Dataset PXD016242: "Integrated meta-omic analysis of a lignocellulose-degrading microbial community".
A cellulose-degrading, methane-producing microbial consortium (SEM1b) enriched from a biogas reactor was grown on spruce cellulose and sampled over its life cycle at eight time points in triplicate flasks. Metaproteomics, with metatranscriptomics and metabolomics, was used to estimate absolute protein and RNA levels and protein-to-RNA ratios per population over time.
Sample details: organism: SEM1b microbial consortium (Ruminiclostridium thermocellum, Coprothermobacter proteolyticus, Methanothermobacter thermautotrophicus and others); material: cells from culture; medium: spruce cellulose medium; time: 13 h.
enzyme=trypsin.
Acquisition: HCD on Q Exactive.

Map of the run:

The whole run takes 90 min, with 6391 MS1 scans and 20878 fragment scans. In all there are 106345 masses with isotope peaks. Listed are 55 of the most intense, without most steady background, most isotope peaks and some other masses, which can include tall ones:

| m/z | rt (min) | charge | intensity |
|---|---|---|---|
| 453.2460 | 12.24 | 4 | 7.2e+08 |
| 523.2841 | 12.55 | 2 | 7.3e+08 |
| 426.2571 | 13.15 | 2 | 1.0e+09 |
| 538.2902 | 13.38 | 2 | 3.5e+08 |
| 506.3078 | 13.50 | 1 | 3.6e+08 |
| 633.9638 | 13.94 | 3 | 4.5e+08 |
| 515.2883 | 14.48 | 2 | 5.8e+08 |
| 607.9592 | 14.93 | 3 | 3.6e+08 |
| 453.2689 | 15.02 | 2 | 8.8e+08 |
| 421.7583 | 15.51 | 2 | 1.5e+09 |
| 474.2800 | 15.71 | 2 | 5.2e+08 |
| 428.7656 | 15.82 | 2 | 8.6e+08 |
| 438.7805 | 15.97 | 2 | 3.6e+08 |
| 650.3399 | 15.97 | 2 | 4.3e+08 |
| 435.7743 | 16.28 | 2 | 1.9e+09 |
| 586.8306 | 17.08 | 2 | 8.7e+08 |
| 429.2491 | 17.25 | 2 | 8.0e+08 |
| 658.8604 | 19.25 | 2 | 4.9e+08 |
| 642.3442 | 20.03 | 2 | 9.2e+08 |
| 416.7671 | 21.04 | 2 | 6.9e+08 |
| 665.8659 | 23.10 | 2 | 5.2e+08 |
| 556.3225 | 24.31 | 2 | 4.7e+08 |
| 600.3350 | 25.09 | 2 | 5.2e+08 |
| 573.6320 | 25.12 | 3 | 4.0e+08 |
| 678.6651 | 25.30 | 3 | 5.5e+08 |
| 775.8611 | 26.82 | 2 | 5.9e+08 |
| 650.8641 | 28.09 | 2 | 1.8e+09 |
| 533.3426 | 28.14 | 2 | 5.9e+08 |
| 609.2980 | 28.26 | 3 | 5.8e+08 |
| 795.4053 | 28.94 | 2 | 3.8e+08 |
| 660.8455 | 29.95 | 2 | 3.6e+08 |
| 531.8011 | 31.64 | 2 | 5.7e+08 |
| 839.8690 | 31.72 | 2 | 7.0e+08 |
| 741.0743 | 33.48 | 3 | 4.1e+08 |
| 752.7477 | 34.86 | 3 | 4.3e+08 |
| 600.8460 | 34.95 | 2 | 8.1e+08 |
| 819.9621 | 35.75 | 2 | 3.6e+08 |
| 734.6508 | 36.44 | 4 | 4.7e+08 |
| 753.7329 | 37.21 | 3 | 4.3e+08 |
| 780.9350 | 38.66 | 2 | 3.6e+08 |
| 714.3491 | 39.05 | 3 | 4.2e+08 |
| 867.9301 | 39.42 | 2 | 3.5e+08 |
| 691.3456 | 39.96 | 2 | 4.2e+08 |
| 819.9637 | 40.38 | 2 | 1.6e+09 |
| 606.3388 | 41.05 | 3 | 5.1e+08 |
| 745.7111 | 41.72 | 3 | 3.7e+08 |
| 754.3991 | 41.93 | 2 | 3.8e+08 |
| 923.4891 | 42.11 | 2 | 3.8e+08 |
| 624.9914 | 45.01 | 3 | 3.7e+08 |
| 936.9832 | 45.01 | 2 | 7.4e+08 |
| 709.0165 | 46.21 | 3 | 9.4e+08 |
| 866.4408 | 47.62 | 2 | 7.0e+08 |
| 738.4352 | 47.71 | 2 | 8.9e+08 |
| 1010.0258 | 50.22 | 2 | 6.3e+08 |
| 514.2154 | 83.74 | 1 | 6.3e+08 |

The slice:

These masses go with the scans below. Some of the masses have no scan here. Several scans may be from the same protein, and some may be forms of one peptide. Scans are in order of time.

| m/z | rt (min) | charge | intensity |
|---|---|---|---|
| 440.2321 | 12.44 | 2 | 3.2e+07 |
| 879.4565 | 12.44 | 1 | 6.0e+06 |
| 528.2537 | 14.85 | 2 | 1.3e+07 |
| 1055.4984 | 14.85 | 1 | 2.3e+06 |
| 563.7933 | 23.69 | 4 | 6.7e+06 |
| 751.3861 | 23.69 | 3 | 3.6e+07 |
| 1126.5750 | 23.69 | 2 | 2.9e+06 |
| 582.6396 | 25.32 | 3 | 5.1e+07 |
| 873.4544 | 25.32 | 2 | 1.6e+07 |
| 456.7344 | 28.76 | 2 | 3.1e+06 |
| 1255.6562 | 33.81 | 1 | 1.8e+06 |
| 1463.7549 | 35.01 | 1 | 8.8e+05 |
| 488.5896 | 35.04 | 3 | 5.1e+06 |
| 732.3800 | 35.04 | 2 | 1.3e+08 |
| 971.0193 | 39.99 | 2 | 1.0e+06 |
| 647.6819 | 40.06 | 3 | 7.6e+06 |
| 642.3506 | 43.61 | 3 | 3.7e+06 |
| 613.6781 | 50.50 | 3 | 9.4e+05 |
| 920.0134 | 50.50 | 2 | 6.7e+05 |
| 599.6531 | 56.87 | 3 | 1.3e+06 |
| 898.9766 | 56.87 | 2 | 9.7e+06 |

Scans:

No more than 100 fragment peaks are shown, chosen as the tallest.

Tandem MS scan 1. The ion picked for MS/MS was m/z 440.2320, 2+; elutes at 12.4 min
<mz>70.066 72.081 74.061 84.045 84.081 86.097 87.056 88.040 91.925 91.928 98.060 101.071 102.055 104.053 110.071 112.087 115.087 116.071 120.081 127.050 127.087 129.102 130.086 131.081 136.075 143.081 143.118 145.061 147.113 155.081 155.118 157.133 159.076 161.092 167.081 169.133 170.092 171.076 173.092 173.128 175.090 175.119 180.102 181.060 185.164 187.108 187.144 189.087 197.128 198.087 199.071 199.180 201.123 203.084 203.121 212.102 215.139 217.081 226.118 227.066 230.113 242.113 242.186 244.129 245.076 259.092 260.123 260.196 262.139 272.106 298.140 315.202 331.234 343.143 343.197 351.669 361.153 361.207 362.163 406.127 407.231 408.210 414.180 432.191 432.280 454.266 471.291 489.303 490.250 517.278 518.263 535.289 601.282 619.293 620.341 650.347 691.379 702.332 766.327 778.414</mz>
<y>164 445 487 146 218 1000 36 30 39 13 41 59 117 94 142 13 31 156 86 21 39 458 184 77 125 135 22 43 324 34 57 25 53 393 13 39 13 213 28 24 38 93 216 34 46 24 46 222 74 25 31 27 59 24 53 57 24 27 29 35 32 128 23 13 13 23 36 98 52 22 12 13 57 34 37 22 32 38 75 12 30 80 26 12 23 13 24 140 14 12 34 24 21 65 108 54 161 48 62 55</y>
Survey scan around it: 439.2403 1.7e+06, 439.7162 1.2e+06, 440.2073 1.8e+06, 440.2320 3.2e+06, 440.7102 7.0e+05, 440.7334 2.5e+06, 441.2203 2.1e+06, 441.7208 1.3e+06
Fragment ions: y1 147.113; y2 260.196; y3 331.234; y4 432.280; y5 489.303; y6 620.341; y7 691.379; y8 778.414; b2 189.087; b3 260.123; y1-18 129.102; y1-17 130.086; y2-18 242.186; y5-18 471.291; b2-18 171.076; b3-18 242.113; a1 74.061; a2 161.092; int. SA-28 131.081; int. TA-18 155.081; int. SA 159.076; int. TA 173.092; int. AM-28 175.090; int. AM 203.084; int. GTA-18 212.102; int. GTA 230.113; int. GTAL 343.197; int. AMGT 361.153; imm K-17 84.081; imm L/I 86.097; imm M 104.053
Interpretation: TSAMGTALK
Probability correct: 99%
Next best: none
Source protein: Fe-S oxidoreductase (COPRO5265_1239, B5Y9U8, Coprothermobacter proteolyticus)

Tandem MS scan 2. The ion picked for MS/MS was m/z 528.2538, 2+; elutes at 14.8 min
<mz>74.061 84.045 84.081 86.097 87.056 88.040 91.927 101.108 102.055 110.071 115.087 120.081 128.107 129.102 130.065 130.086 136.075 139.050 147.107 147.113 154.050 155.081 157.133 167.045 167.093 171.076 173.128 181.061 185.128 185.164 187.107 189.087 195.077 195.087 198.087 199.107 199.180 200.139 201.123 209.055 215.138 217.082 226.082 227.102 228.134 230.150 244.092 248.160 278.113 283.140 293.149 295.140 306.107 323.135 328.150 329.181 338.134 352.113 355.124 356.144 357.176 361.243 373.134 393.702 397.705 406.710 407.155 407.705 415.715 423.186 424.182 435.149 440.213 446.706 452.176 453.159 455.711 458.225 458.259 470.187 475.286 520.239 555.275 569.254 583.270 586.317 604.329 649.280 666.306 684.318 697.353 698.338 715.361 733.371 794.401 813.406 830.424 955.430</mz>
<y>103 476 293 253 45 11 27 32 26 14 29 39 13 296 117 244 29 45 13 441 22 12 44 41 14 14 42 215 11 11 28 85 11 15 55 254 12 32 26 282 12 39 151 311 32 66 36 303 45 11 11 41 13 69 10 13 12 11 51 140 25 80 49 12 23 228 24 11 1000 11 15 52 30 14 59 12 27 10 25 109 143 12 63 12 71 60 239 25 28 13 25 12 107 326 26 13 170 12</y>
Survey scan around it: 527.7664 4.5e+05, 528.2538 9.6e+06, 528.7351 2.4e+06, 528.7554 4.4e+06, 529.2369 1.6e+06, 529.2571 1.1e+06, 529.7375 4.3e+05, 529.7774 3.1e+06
Fragment ions: y1 147.113; y2 248.160; y3 361.243; y4 475.286; y5 604.329; y6 733.371; y7 830.424; y7^2+ 415.715; b2 226.082; b3 323.135; b4 452.176; y1-18 129.102; y1-17 130.086; y2-18 230.150; y4-17 458.259; y5-18 586.317; y6-18 715.361; y7-18^2+ 406.710; b2-17 209.055; b3-17 306.107; b4-17 435.149; a1 84.045; a2 198.087; a3 295.140; a4 424.182; int. PE-28 199.107; int. NL-28 200.139; int. LT 215.138; int. PE 227.102; int. NL 228.134; int. EN 244.092; int. NLT 329.181; int. PEE-18 338.134; int. EEN-18 355.124; int. PEE 356.144; int. ENL 357.176; int. EEN 373.134; int. ENLT 458.225; int. NPEE 470.187; int. PEENL 583.270; int. PEENLT 684.318; imm T 74.061; imm K-17 84.081; imm L/I 86.097; imm N 87.056; imm K 101.108; imm E 102.055
Interpretation: [-17.0265]-QNPEENLTK
Probability correct: 99%
Next best: none
Source protein: Fe-S oxidoreductase (COPRO5265_1239, B5Y9U8, Coprothermobacter proteolyticus)

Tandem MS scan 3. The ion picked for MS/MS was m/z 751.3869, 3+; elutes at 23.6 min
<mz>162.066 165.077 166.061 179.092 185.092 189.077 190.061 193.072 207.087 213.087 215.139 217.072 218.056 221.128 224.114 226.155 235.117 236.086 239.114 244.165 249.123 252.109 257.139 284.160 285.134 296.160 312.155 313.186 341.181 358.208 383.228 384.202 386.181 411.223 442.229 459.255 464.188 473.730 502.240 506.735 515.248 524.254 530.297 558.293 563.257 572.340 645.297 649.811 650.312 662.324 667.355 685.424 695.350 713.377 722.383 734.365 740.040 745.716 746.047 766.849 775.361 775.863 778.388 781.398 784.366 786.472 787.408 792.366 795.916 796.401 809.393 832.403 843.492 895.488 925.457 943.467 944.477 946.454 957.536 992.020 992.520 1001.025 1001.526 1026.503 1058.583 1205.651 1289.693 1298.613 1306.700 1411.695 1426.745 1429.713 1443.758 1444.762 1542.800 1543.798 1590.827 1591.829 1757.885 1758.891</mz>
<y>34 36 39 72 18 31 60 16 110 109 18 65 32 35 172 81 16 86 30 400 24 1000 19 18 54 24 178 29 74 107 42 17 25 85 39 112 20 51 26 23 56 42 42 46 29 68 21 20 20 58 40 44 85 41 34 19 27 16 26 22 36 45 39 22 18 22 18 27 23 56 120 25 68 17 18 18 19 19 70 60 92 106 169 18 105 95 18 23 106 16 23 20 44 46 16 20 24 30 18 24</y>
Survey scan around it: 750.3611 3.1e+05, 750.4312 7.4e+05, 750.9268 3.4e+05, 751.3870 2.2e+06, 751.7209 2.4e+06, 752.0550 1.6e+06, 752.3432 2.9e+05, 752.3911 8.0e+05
Fragment ions: y2 244.165; y3 358.208; y4 459.255; y5 572.340; y6 685.424; y7 786.472; y8 843.492; y9 957.536; y10 1058.583; y11 1205.651; y12 1306.700; y13 1443.758; y13^2+ 722.383; y14 1590.827; y14^2+ 795.916; y18^2+ 1001.025; b2 252.109; b4 464.188; b5 563.257; b6 662.324; b7 809.393; b8 946.454; b8^2+ 473.730; b9^2+ 524.254; b14^2+ 784.366; y2-18 226.155; y3-17 341.181; y4-17 442.229; y4-18^2+ 221.128; y13-18^2+ 713.377; y14-17^2+ 787.408; y18-18^2+ 992.020; y18-17^2+ 992.520; b6-17 645.297; b7-17 792.366; b9-18^2+ 515.248; b14-18^2+ 775.361; b15-17^2+ 832.403; a2 224.114; a7 781.398; p-17^3+ 745.716; int. PD-28 185.092; int. PD 213.087; int. TL 215.139; int. HP 235.117; int. HT 239.114; int. TF 249.123; int. FH-28 257.139; int. FH 285.134; int. PDV 312.155; int. VFH 384.202; int. FHT 386.181; int. PDVV 411.223; int. PDVVF 558.293; int. PDVVFH 695.350; p-17^3+ M+1 746.047; b14-18^2+ M+1 775.863; y18^2+ M+1 1001.526; y13 M+1 1444.762; y14 M+1 1591.829
Interpretation: NHPDVVFHTFTNGTLLTNPK
Probability correct: 99%
Next best: none
Source protein: Fe-S oxidoreductase (COPRO5265_1239, B5Y9U8, Coprothermobacter proteolyticus)

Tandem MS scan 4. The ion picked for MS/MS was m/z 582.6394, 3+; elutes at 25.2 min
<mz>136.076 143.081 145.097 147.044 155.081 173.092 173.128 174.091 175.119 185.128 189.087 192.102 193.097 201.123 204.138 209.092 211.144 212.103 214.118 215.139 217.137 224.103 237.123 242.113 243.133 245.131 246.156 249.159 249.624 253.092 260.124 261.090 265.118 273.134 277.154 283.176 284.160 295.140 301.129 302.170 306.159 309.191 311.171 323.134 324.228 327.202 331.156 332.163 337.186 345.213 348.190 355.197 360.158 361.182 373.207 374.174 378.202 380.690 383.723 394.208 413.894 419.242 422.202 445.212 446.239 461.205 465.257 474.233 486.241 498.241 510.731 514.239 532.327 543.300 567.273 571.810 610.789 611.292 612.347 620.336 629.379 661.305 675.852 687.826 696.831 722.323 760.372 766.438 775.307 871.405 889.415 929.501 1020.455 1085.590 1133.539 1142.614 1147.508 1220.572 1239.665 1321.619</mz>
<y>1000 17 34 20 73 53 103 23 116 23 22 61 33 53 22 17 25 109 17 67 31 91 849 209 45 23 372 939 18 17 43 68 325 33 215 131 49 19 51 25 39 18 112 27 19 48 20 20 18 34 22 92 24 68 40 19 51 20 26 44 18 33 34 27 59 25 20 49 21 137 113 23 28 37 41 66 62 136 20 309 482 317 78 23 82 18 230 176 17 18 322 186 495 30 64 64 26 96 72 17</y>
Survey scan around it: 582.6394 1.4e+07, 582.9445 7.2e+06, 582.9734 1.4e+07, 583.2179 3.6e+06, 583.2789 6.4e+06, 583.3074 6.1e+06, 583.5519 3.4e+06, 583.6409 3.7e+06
Fragment ions: y1 175.119; y2 306.159; y3 419.242; y4 532.327; y5 629.379; y6 766.438; y6^2+ 383.723; y7 929.501; y7^2+ 465.257; y9 1085.590; y9^2+ 543.300; y10 1142.614; y10^2+ 571.810; y11 1239.665; y11^2+ 620.336; b2 265.118; b3 378.202; y5-17 612.347; y12-18^2+ 675.852; a2 237.123; int. PGG 212.103; int. GGV 214.118; int. PGGV 311.171; int. PLI 324.228; int. PGGVY 474.233; int. PGGVYH 611.292; imm Y 136.076
Interpretation: TYLEPGGVYHPLIMR
Probability correct: 99%
Next best: none
Source protein: Fe-S oxidoreductase (COPRO5265_1239, B5Y9U8, Coprothermobacter proteolyticus)

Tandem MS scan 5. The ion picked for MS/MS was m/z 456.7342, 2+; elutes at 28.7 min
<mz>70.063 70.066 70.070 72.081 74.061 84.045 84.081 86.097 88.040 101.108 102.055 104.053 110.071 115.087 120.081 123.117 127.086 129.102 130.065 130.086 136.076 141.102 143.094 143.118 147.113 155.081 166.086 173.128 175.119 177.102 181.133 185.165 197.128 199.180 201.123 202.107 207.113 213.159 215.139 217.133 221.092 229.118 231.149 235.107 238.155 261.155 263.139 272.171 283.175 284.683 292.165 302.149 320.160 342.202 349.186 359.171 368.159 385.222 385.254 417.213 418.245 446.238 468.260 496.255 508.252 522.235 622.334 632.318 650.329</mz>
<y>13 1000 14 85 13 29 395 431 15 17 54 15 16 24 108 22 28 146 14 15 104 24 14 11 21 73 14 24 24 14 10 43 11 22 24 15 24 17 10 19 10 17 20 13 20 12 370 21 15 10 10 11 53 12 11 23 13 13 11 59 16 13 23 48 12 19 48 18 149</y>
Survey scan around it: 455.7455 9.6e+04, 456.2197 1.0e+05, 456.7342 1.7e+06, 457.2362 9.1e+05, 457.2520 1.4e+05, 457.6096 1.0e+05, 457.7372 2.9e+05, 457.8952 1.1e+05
Fragment ions: y1 166.086; y2 263.139; y3 320.160; y4 417.213; b2 292.165; b3 349.186; b4 496.255; b6 650.329; y3-18 302.149; b6-18 632.318; a1 101.108; a4 468.260; a6 622.334; int. PG-28 127.086; int. PG 155.081; int. YG 221.092; int. GFPG 359.171; int. YGF 368.159; imm P 70.066; imm K-17 84.081; imm F 120.081; imm Y 136.076
Interpretation: KYGFPGPF
Probability correct: 99%
Next best: none
Source protein: Fe-S oxidoreductase (COPRO5265_1239, B5Y9U8, Coprothermobacter proteolyticus)

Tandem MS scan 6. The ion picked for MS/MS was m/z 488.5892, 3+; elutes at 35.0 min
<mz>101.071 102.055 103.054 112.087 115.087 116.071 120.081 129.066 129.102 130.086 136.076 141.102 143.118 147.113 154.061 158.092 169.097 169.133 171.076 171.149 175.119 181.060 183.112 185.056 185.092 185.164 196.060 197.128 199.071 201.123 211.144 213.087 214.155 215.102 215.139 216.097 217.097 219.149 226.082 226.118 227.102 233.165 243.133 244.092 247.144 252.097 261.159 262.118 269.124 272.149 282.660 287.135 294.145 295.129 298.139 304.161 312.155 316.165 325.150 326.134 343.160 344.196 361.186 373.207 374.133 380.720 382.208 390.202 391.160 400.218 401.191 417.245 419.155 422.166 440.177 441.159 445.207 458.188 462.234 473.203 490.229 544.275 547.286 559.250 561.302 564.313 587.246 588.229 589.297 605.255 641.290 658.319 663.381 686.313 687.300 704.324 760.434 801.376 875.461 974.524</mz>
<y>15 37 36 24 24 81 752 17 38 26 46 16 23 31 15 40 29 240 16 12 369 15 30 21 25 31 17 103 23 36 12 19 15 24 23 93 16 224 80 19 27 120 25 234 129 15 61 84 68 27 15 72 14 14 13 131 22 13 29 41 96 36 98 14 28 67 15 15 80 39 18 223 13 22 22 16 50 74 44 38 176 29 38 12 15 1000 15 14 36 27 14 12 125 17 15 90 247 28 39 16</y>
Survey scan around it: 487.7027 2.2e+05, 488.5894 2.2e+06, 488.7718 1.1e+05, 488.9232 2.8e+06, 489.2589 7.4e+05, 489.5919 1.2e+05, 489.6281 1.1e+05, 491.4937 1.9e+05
Fragment ions: y1 175.119; y2 304.161; y3 417.245; y4 564.313; y4^2+ 282.660; y5 663.381; y6 760.434; y6^2+ 380.720; y7 875.461; y8 974.524; b2 247.144; b3 361.186; b4 490.229; b5 589.297; b6 704.324; b7 801.376; y1-17 158.092; y2-17 287.135; y3-17 400.218; y4-17 547.286; b4-17 473.203; b6-18 686.313; b6-17 687.300; a2 219.149; a4 462.234; a5 561.302; int. PV-28 169.133; int. DP-28 185.092; int. PV 197.128; int. DP 213.087; int. VD 215.102; int. LE-28 215.139; int. NE-28 216.097; int. NE-18 226.082; int. FL-28 233.165; int. LE 243.133; int. NE 244.092; int. FL 261.159; int. FN 262.118; int. VDP 312.155; int. NEV-18 325.150; int. NEV 343.160; int. PVF 344.196; int. FLE 390.202; int. FNE 391.160; int. NEVD 458.188; imm E 102.055; imm R-17 112.087; imm F 120.081
Interpretation: VFNEVDPVFLER
Probability correct: 99%
Next best: none
Source protein: Fe-S oxidoreductase (COPRO5265_1239, B5Y9U8, Coprothermobacter proteolyticus)

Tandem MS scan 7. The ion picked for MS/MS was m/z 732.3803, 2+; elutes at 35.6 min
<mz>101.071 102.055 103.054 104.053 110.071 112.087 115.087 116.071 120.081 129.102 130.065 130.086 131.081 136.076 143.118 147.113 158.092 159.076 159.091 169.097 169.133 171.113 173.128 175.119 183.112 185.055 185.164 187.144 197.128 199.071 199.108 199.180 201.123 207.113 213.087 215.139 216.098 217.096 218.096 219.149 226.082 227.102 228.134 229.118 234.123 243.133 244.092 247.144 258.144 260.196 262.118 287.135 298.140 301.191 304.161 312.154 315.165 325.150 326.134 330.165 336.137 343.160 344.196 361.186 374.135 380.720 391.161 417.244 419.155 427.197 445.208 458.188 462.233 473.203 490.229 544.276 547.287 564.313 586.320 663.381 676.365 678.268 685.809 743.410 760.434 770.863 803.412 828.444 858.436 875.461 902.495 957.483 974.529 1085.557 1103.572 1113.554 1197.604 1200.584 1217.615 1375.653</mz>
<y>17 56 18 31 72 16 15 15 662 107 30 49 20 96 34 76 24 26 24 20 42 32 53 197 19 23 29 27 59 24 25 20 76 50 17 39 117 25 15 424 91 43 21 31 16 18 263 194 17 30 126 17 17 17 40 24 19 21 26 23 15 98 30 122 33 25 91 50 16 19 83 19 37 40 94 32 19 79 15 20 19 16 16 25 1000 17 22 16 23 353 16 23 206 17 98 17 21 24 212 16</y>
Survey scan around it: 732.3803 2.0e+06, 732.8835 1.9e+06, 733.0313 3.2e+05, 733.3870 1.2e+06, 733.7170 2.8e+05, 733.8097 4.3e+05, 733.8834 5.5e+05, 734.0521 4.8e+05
Same neutral mass as scan 6, at another charge. Recurring here: that scan's y2, y3, y4, y5, y6, y6^2+, y7 and y8.
Fragment ions: y1 175.119; y2 304.161; y3 417.244; y4 564.313; y5 663.381; y6 760.434; y6^2+ 380.720; y7 875.461; y8 974.529; y9 1103.572; y10 1217.615; b2 247.144; b3 361.186; b4 490.229; y1-17 158.092; y2-17 287.135; y4-17 547.287; y6-17 743.410; y7-17 858.436; y9-18 1085.557; y10-17 1200.584; b4-17 473.203; a2 219.149; a4 462.233; int. PV-28 169.133; int. PV 197.128; int. EV-28 201.123; int. DP 213.087; int. LE-28 215.139; int. NE-28 216.098; int. NE-18 226.082; int. EV 229.118; int. FN-28 234.123; int. LE 243.133; int. NE 244.092; int. FN 262.118; int. VDP 312.154; int. NEV-18 325.150; int. NEV 343.160; int. PVF 344.196; int. FNE 391.161; int. NEVD 458.188; int. PVFLE 586.320; imm E 102.055; imm R-17 112.087; imm F 120.081
Interpretation: VFNEVDPVFLER
Probability correct: 99%
Next best: none
Source protein: Fe-S oxidoreductase (COPRO5265_1239, B5Y9U8, Coprothermobacter proteolyticus)

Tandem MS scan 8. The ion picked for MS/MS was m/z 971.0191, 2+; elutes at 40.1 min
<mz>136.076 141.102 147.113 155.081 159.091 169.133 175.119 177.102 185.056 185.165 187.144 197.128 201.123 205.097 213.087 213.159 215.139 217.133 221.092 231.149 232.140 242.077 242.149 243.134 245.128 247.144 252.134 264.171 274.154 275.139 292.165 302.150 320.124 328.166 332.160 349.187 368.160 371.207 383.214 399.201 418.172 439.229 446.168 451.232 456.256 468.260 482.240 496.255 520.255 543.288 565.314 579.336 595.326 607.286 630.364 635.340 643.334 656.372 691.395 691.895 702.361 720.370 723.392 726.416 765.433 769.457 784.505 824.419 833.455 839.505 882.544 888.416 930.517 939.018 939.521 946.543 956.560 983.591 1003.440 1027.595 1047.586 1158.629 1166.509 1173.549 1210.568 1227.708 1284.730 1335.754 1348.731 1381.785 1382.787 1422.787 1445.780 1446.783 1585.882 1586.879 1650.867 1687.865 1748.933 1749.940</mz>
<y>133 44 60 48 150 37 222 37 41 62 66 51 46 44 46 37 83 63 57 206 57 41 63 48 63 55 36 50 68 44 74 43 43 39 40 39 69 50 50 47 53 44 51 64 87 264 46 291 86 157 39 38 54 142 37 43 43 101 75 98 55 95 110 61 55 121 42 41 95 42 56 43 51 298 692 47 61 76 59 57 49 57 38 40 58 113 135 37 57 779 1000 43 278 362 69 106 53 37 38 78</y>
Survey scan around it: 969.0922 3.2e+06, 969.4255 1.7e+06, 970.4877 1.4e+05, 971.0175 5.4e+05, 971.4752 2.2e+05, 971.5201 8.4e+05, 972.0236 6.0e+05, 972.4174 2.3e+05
Relative to scan 5, the neutral mass is about 1028.57 Da heavier. Recurring here: scan 5's b2, b3 and b4. Moved by the same mass: scan 5's y3 to 1348.731 (y12 here), y4 to 1445.780 (y13 here).
Fragment ions: y1 175.119; y4 520.255; y5 607.286; y6 720.370; y7 833.455; y8 946.543; y9 1047.586; y12 1348.731; y13 1445.780; y13^2+ 723.392; b2 292.165; b3 349.187; b4 496.255; y4-64 456.256; y5-64 543.288; y6-64 656.372; y6-18 702.361; y7-64 769.457; y8-64 882.544; y9-64 983.591; y11-64 1227.708; y12-64 1284.730; y13-64 1381.785; y13-64^2+ 691.395; y15-64 1585.882; y16-64 1748.933; b2-18 274.154; b2-17 275.139; b3-17 332.160; a2 264.171; a4 468.260; p-64^2+ 939.018; int. PGP 252.134; int. GFP 302.150; int. YGF 368.160; int. FPGP 399.201; imm Y 136.076; y13-64^2+ M+1 691.895; y13-64 M+1 1382.787; y13 M+1 1446.783; y15-64 M+1 1586.879; y16-64 M+1 1749.940
Interpretation: KYGFPGPFTILISPTM[+15.9949]R
Probability correct: 99%
Next best: none
Source protein: Fe-S oxidoreductase (COPRO5265_1239, B5Y9U8, Coprothermobacter proteolyticus)

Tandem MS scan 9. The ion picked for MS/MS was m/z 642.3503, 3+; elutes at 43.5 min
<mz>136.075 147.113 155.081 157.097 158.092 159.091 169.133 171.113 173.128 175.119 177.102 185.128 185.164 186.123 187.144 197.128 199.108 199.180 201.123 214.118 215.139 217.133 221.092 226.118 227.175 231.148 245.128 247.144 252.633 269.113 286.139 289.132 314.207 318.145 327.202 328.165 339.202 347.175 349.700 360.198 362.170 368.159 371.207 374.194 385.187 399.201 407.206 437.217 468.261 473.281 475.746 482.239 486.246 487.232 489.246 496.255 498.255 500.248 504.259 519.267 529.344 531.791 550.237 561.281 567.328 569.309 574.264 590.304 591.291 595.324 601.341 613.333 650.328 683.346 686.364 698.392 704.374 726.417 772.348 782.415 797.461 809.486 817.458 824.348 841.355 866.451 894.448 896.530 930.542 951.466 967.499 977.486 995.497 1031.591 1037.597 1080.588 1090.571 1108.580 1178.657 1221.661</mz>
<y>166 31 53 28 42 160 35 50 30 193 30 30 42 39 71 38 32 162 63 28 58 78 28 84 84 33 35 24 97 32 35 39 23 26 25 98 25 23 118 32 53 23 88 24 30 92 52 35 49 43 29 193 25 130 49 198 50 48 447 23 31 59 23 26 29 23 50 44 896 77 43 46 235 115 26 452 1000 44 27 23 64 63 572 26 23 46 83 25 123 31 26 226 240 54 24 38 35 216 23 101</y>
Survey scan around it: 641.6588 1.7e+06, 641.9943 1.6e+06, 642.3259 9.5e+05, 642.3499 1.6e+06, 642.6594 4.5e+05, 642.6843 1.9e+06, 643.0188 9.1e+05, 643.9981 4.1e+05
Compared with scan 8, this peptide measures about 15.99 Da lighter. Shared peaks include scan 8's b4 and y1. Shifted by that mass: scan 8's y4 to 504.259, y5 to 591.291, y6 to 704.374, y7 to 817.458, y8 to 930.542.
Fragment ions: y1 175.119; y3 407.206; y4 504.259; y4^2+ 252.633; y5 591.291; y6 704.374; y7 817.458; y8 930.542; y9 1031.591; y10 1178.657; b4 496.255; b6 650.328; b7^2+ 374.194; b8 894.448; b9 995.497; b9^2+ 498.255; b10 1108.580; b11 1221.661; y1-17 158.092; y2-17 289.132; y4-18 486.246; y4-17 487.232; y5-17 574.264; y6-18 686.364; b9-18 977.486; b9-18^2+ 489.246; b10-18 1090.571; a4 468.261; a8 866.451; a9 967.499; a10 1080.588; int. PG 155.081; int. PT-28 171.113; int. IS-28 173.128; int. TI-28 187.144; int. TI-18 197.128; int. PT 199.108; int. IL-28 199.180; int. IS 201.123; int. TI 215.139; int. FP-28 217.133; int. YG 221.092; int. IL 227.175; int. FP 245.128; int. SPT 286.139; int. LIS 314.207; int. YGF 368.159; int. FPGP 399.201; int. PGPFT 500.248; int. PGPFTI 613.333; imm Y 136.075
Interpretation: KYGFPGPFTILISPTMR
Probability correct: 99%
Next best: none
Source protein: Fe-S oxidoreductase (COPRO5265_1239, B5Y9U8, Coprothermobacter proteolyticus)
Likely interfering peptide: AAM[+15.9949]M[+15.9949]LFGSWVVPQIQGR/3 at m/z 641.66, with y3 360.198; y4 473.281; b5 550.237; y5 601.341; y6 698.392; y7 797.461; b8 841.355; y8 896.530

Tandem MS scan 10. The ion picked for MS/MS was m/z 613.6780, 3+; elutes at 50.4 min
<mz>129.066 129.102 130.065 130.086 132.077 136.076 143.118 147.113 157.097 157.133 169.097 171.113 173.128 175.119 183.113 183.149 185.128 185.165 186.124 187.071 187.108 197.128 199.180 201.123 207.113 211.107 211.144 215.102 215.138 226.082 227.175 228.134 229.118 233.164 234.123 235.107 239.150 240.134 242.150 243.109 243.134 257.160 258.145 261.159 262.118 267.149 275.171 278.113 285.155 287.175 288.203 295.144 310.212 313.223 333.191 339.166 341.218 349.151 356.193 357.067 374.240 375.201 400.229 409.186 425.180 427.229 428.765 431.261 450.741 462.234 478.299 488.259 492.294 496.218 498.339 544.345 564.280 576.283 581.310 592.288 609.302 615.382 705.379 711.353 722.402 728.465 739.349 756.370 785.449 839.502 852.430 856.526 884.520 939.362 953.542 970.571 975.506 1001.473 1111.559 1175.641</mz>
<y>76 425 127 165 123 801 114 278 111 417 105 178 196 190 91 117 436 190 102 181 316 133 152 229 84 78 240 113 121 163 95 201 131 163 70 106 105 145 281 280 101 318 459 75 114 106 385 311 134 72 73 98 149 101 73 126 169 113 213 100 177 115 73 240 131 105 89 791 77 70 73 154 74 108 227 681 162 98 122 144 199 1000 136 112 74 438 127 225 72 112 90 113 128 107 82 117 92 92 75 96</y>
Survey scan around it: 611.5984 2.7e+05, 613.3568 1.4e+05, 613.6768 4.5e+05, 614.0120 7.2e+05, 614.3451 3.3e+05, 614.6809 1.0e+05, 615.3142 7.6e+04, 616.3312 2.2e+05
Fragment ions: y1 147.113; y2 275.171; y3 374.240; y4 431.261; y5 544.345; y6 615.382; y7 728.465; y8 856.526; y8^2+ 428.765; y9 970.571; b2 185.128; b4 462.234; b5 609.302; b6 756.370; b9 1111.559; y1-18 129.102; y1-17 130.086; y2-18 257.160; y2-17 258.145; y8-17 839.502; y9-17 953.542; b6-17 739.349; b7-17 852.430; a2 157.133; a5 581.310; int. IG-28 143.118; int. GV 157.097; int. IG 171.113; int. AY-28 207.113; int. IN 228.134; int. FI-28 233.164; int. NF-28 234.123; int. AY 235.107; int. QL 242.150; int. NQ 243.109; int. FI 261.159; int. NF 262.118; int. FF-28 267.149; int. YN 278.113; int. GVQ 285.155; int. FF 295.144; int. AIGV 341.218; int. AYN 349.151; int. INQ 356.193; int. FIN 375.201; int. NFF 409.186; int. YNF 425.180; int. NQLA 427.229; int. AYNF 496.218; imm Y 136.076
Interpretation: LAYNFFINQLAIGVQK
Probability correct: 99%
Next best: none
Source protein: Fe-S oxidoreductase (COPRO5265_1239, B5Y9U8, Coprothermobacter proteolyticus)

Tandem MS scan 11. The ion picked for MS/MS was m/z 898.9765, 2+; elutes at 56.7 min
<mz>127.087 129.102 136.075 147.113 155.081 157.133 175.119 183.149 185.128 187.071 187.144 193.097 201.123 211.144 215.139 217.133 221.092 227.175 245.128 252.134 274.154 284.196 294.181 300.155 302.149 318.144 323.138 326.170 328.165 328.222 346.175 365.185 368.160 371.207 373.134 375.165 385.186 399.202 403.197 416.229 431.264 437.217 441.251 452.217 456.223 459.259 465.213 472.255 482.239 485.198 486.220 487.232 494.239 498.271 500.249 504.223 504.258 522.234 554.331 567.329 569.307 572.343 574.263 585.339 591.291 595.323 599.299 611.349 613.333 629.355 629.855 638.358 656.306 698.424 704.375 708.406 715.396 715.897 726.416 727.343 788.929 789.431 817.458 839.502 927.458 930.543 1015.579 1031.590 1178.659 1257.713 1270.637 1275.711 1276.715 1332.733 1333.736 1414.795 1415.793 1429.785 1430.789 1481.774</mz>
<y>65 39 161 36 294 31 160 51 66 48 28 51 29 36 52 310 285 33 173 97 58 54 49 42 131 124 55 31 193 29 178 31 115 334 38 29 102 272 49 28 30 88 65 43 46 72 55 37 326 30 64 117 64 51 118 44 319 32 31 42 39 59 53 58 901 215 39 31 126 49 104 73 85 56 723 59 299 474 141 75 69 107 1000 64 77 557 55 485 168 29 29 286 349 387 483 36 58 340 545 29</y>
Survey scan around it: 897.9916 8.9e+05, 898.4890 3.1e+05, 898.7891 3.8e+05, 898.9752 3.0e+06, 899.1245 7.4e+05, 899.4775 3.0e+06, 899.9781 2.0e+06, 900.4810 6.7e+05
Against scan 9, the neutral mass is about 128.09 Da lighter. Recurring here: that scan's y1, y4, y5, y6, y7, y8, y9 and y10. Moved by the same mass: scan 9's b4 to 368.160 (b3 here), b6 to 522.234 (b5 here).
Fragment ions: y1 175.119; y4 504.258; y5 591.291; y6 704.375; y7 817.458; y8 930.543; y9 1031.590; y10 1178.659; y11 1275.711; y11^2+ 638.358; y12 1332.733; y13 1429.785; y13^2+ 715.396; y14^2+ 788.929; b2 221.092; b3 368.160; b4 465.213; b5 522.234; y4-17 487.232; y5-17 574.263; y11-18^2+ 629.355; b5-18 504.223; a2 193.097; a4 437.217; a5 494.239; int. PG-28 127.087; int. PG 155.081; int. TI-28 187.144; int. IS 201.123; int. TI 215.139; int. FP-28 217.133; int. IL 227.175; int. FP 245.128; int. PGP 252.134; int. GFP 302.149; int. PFT-18 328.165; int. TIL 328.222; int. PFT 346.175; int. FPGP 399.202; int. GPFT 403.197; int. PFTI 459.259; int. PGPFT 500.249; int. PFTIL 572.343; int. PGPFTI 613.333; imm Y 136.075; y13^2+ M+1 715.897; y14^2+ M+1 789.431; y11 M+1 1276.715; y12 M+1 1333.736; y13 M+1 1430.789
Interpretation: YGFPGPFTILISPTMR
Probability correct: 99%
Next best: none
Source protein: Fe-S oxidoreductase (COPRO5265_1239, B5Y9U8, Coprothermobacter proteolyticus)

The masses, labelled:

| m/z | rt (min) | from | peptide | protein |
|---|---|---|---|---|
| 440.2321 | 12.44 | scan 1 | TSAMGTALK | Fe-S oxidoreductase (B5Y9U8) |
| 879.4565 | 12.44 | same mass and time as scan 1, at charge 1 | TSAMGTALK | Fe-S oxidoreductase (B5Y9U8) |
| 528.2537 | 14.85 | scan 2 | [-17.0265]-QNPEENLTK | Fe-S oxidoreductase (B5Y9U8) |
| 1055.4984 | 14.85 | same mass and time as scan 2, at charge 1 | [-17.0265]-QNPEENLTK | Fe-S oxidoreductase (B5Y9U8) |
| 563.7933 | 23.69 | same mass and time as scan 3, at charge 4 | NHPDVVFHTFTNGTLLTNPK | Fe-S oxidoreductase (B5Y9U8) |
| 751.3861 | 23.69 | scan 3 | NHPDVVFHTFTNGTLLTNPK | Fe-S oxidoreductase (B5Y9U8) |
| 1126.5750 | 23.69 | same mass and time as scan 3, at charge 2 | NHPDVVFHTFTNGTLLTNPK | Fe-S oxidoreductase (B5Y9U8) |
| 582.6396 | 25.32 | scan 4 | TYLEPGGVYHPLIMR | Fe-S oxidoreductase (B5Y9U8) |
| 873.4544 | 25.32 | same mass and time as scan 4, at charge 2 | TYLEPGGVYHPLIMR | Fe-S oxidoreductase (B5Y9U8) |
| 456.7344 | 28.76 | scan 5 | KYGFPGPF | Fe-S oxidoreductase (B5Y9U8) |
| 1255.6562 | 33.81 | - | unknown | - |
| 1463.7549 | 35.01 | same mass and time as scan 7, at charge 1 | VFNEVDPVFLER | Fe-S oxidoreductase (B5Y9U8) |
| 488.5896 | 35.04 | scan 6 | VFNEVDPVFLER | Fe-S oxidoreductase (B5Y9U8) |
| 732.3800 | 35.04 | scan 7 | VFNEVDPVFLER | Fe-S oxidoreductase (B5Y9U8) |
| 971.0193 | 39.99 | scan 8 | KYGFPGPFTILISPTM[+15.9949]R | Fe-S oxidoreductase (B5Y9U8) |
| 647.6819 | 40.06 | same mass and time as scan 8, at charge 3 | KYGFPGPFTILISPTM[+15.9949]R | Fe-S oxidoreductase (B5Y9U8) |
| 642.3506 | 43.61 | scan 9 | KYGFPGPFTILISPTMR | Fe-S oxidoreductase (B5Y9U8) |
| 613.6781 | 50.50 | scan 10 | LAYNFFINQLAIGVQK | Fe-S oxidoreductase (B5Y9U8) |
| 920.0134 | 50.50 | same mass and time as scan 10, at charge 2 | LAYNFFINQLAIGVQK | Fe-S oxidoreductase (B5Y9U8) |
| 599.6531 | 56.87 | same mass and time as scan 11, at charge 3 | YGFPGPFTILISPTMR | Fe-S oxidoreductase (B5Y9U8) |
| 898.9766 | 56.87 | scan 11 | YGFPGPFTILISPTMR | Fe-S oxidoreductase (B5Y9U8) |

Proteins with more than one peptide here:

- Scans 1, 2, 3, 4, 5, 6, 7, 8, 9, 10 and 11: 9 peptides of Fe-S oxidoreductase (COPRO5265_1239, B5Y9U8, Coprothermobacter proteolyticus). These scans cover residues 5-13, 21-29, 51-93, 100-116 and 174-193 of its 477 residues.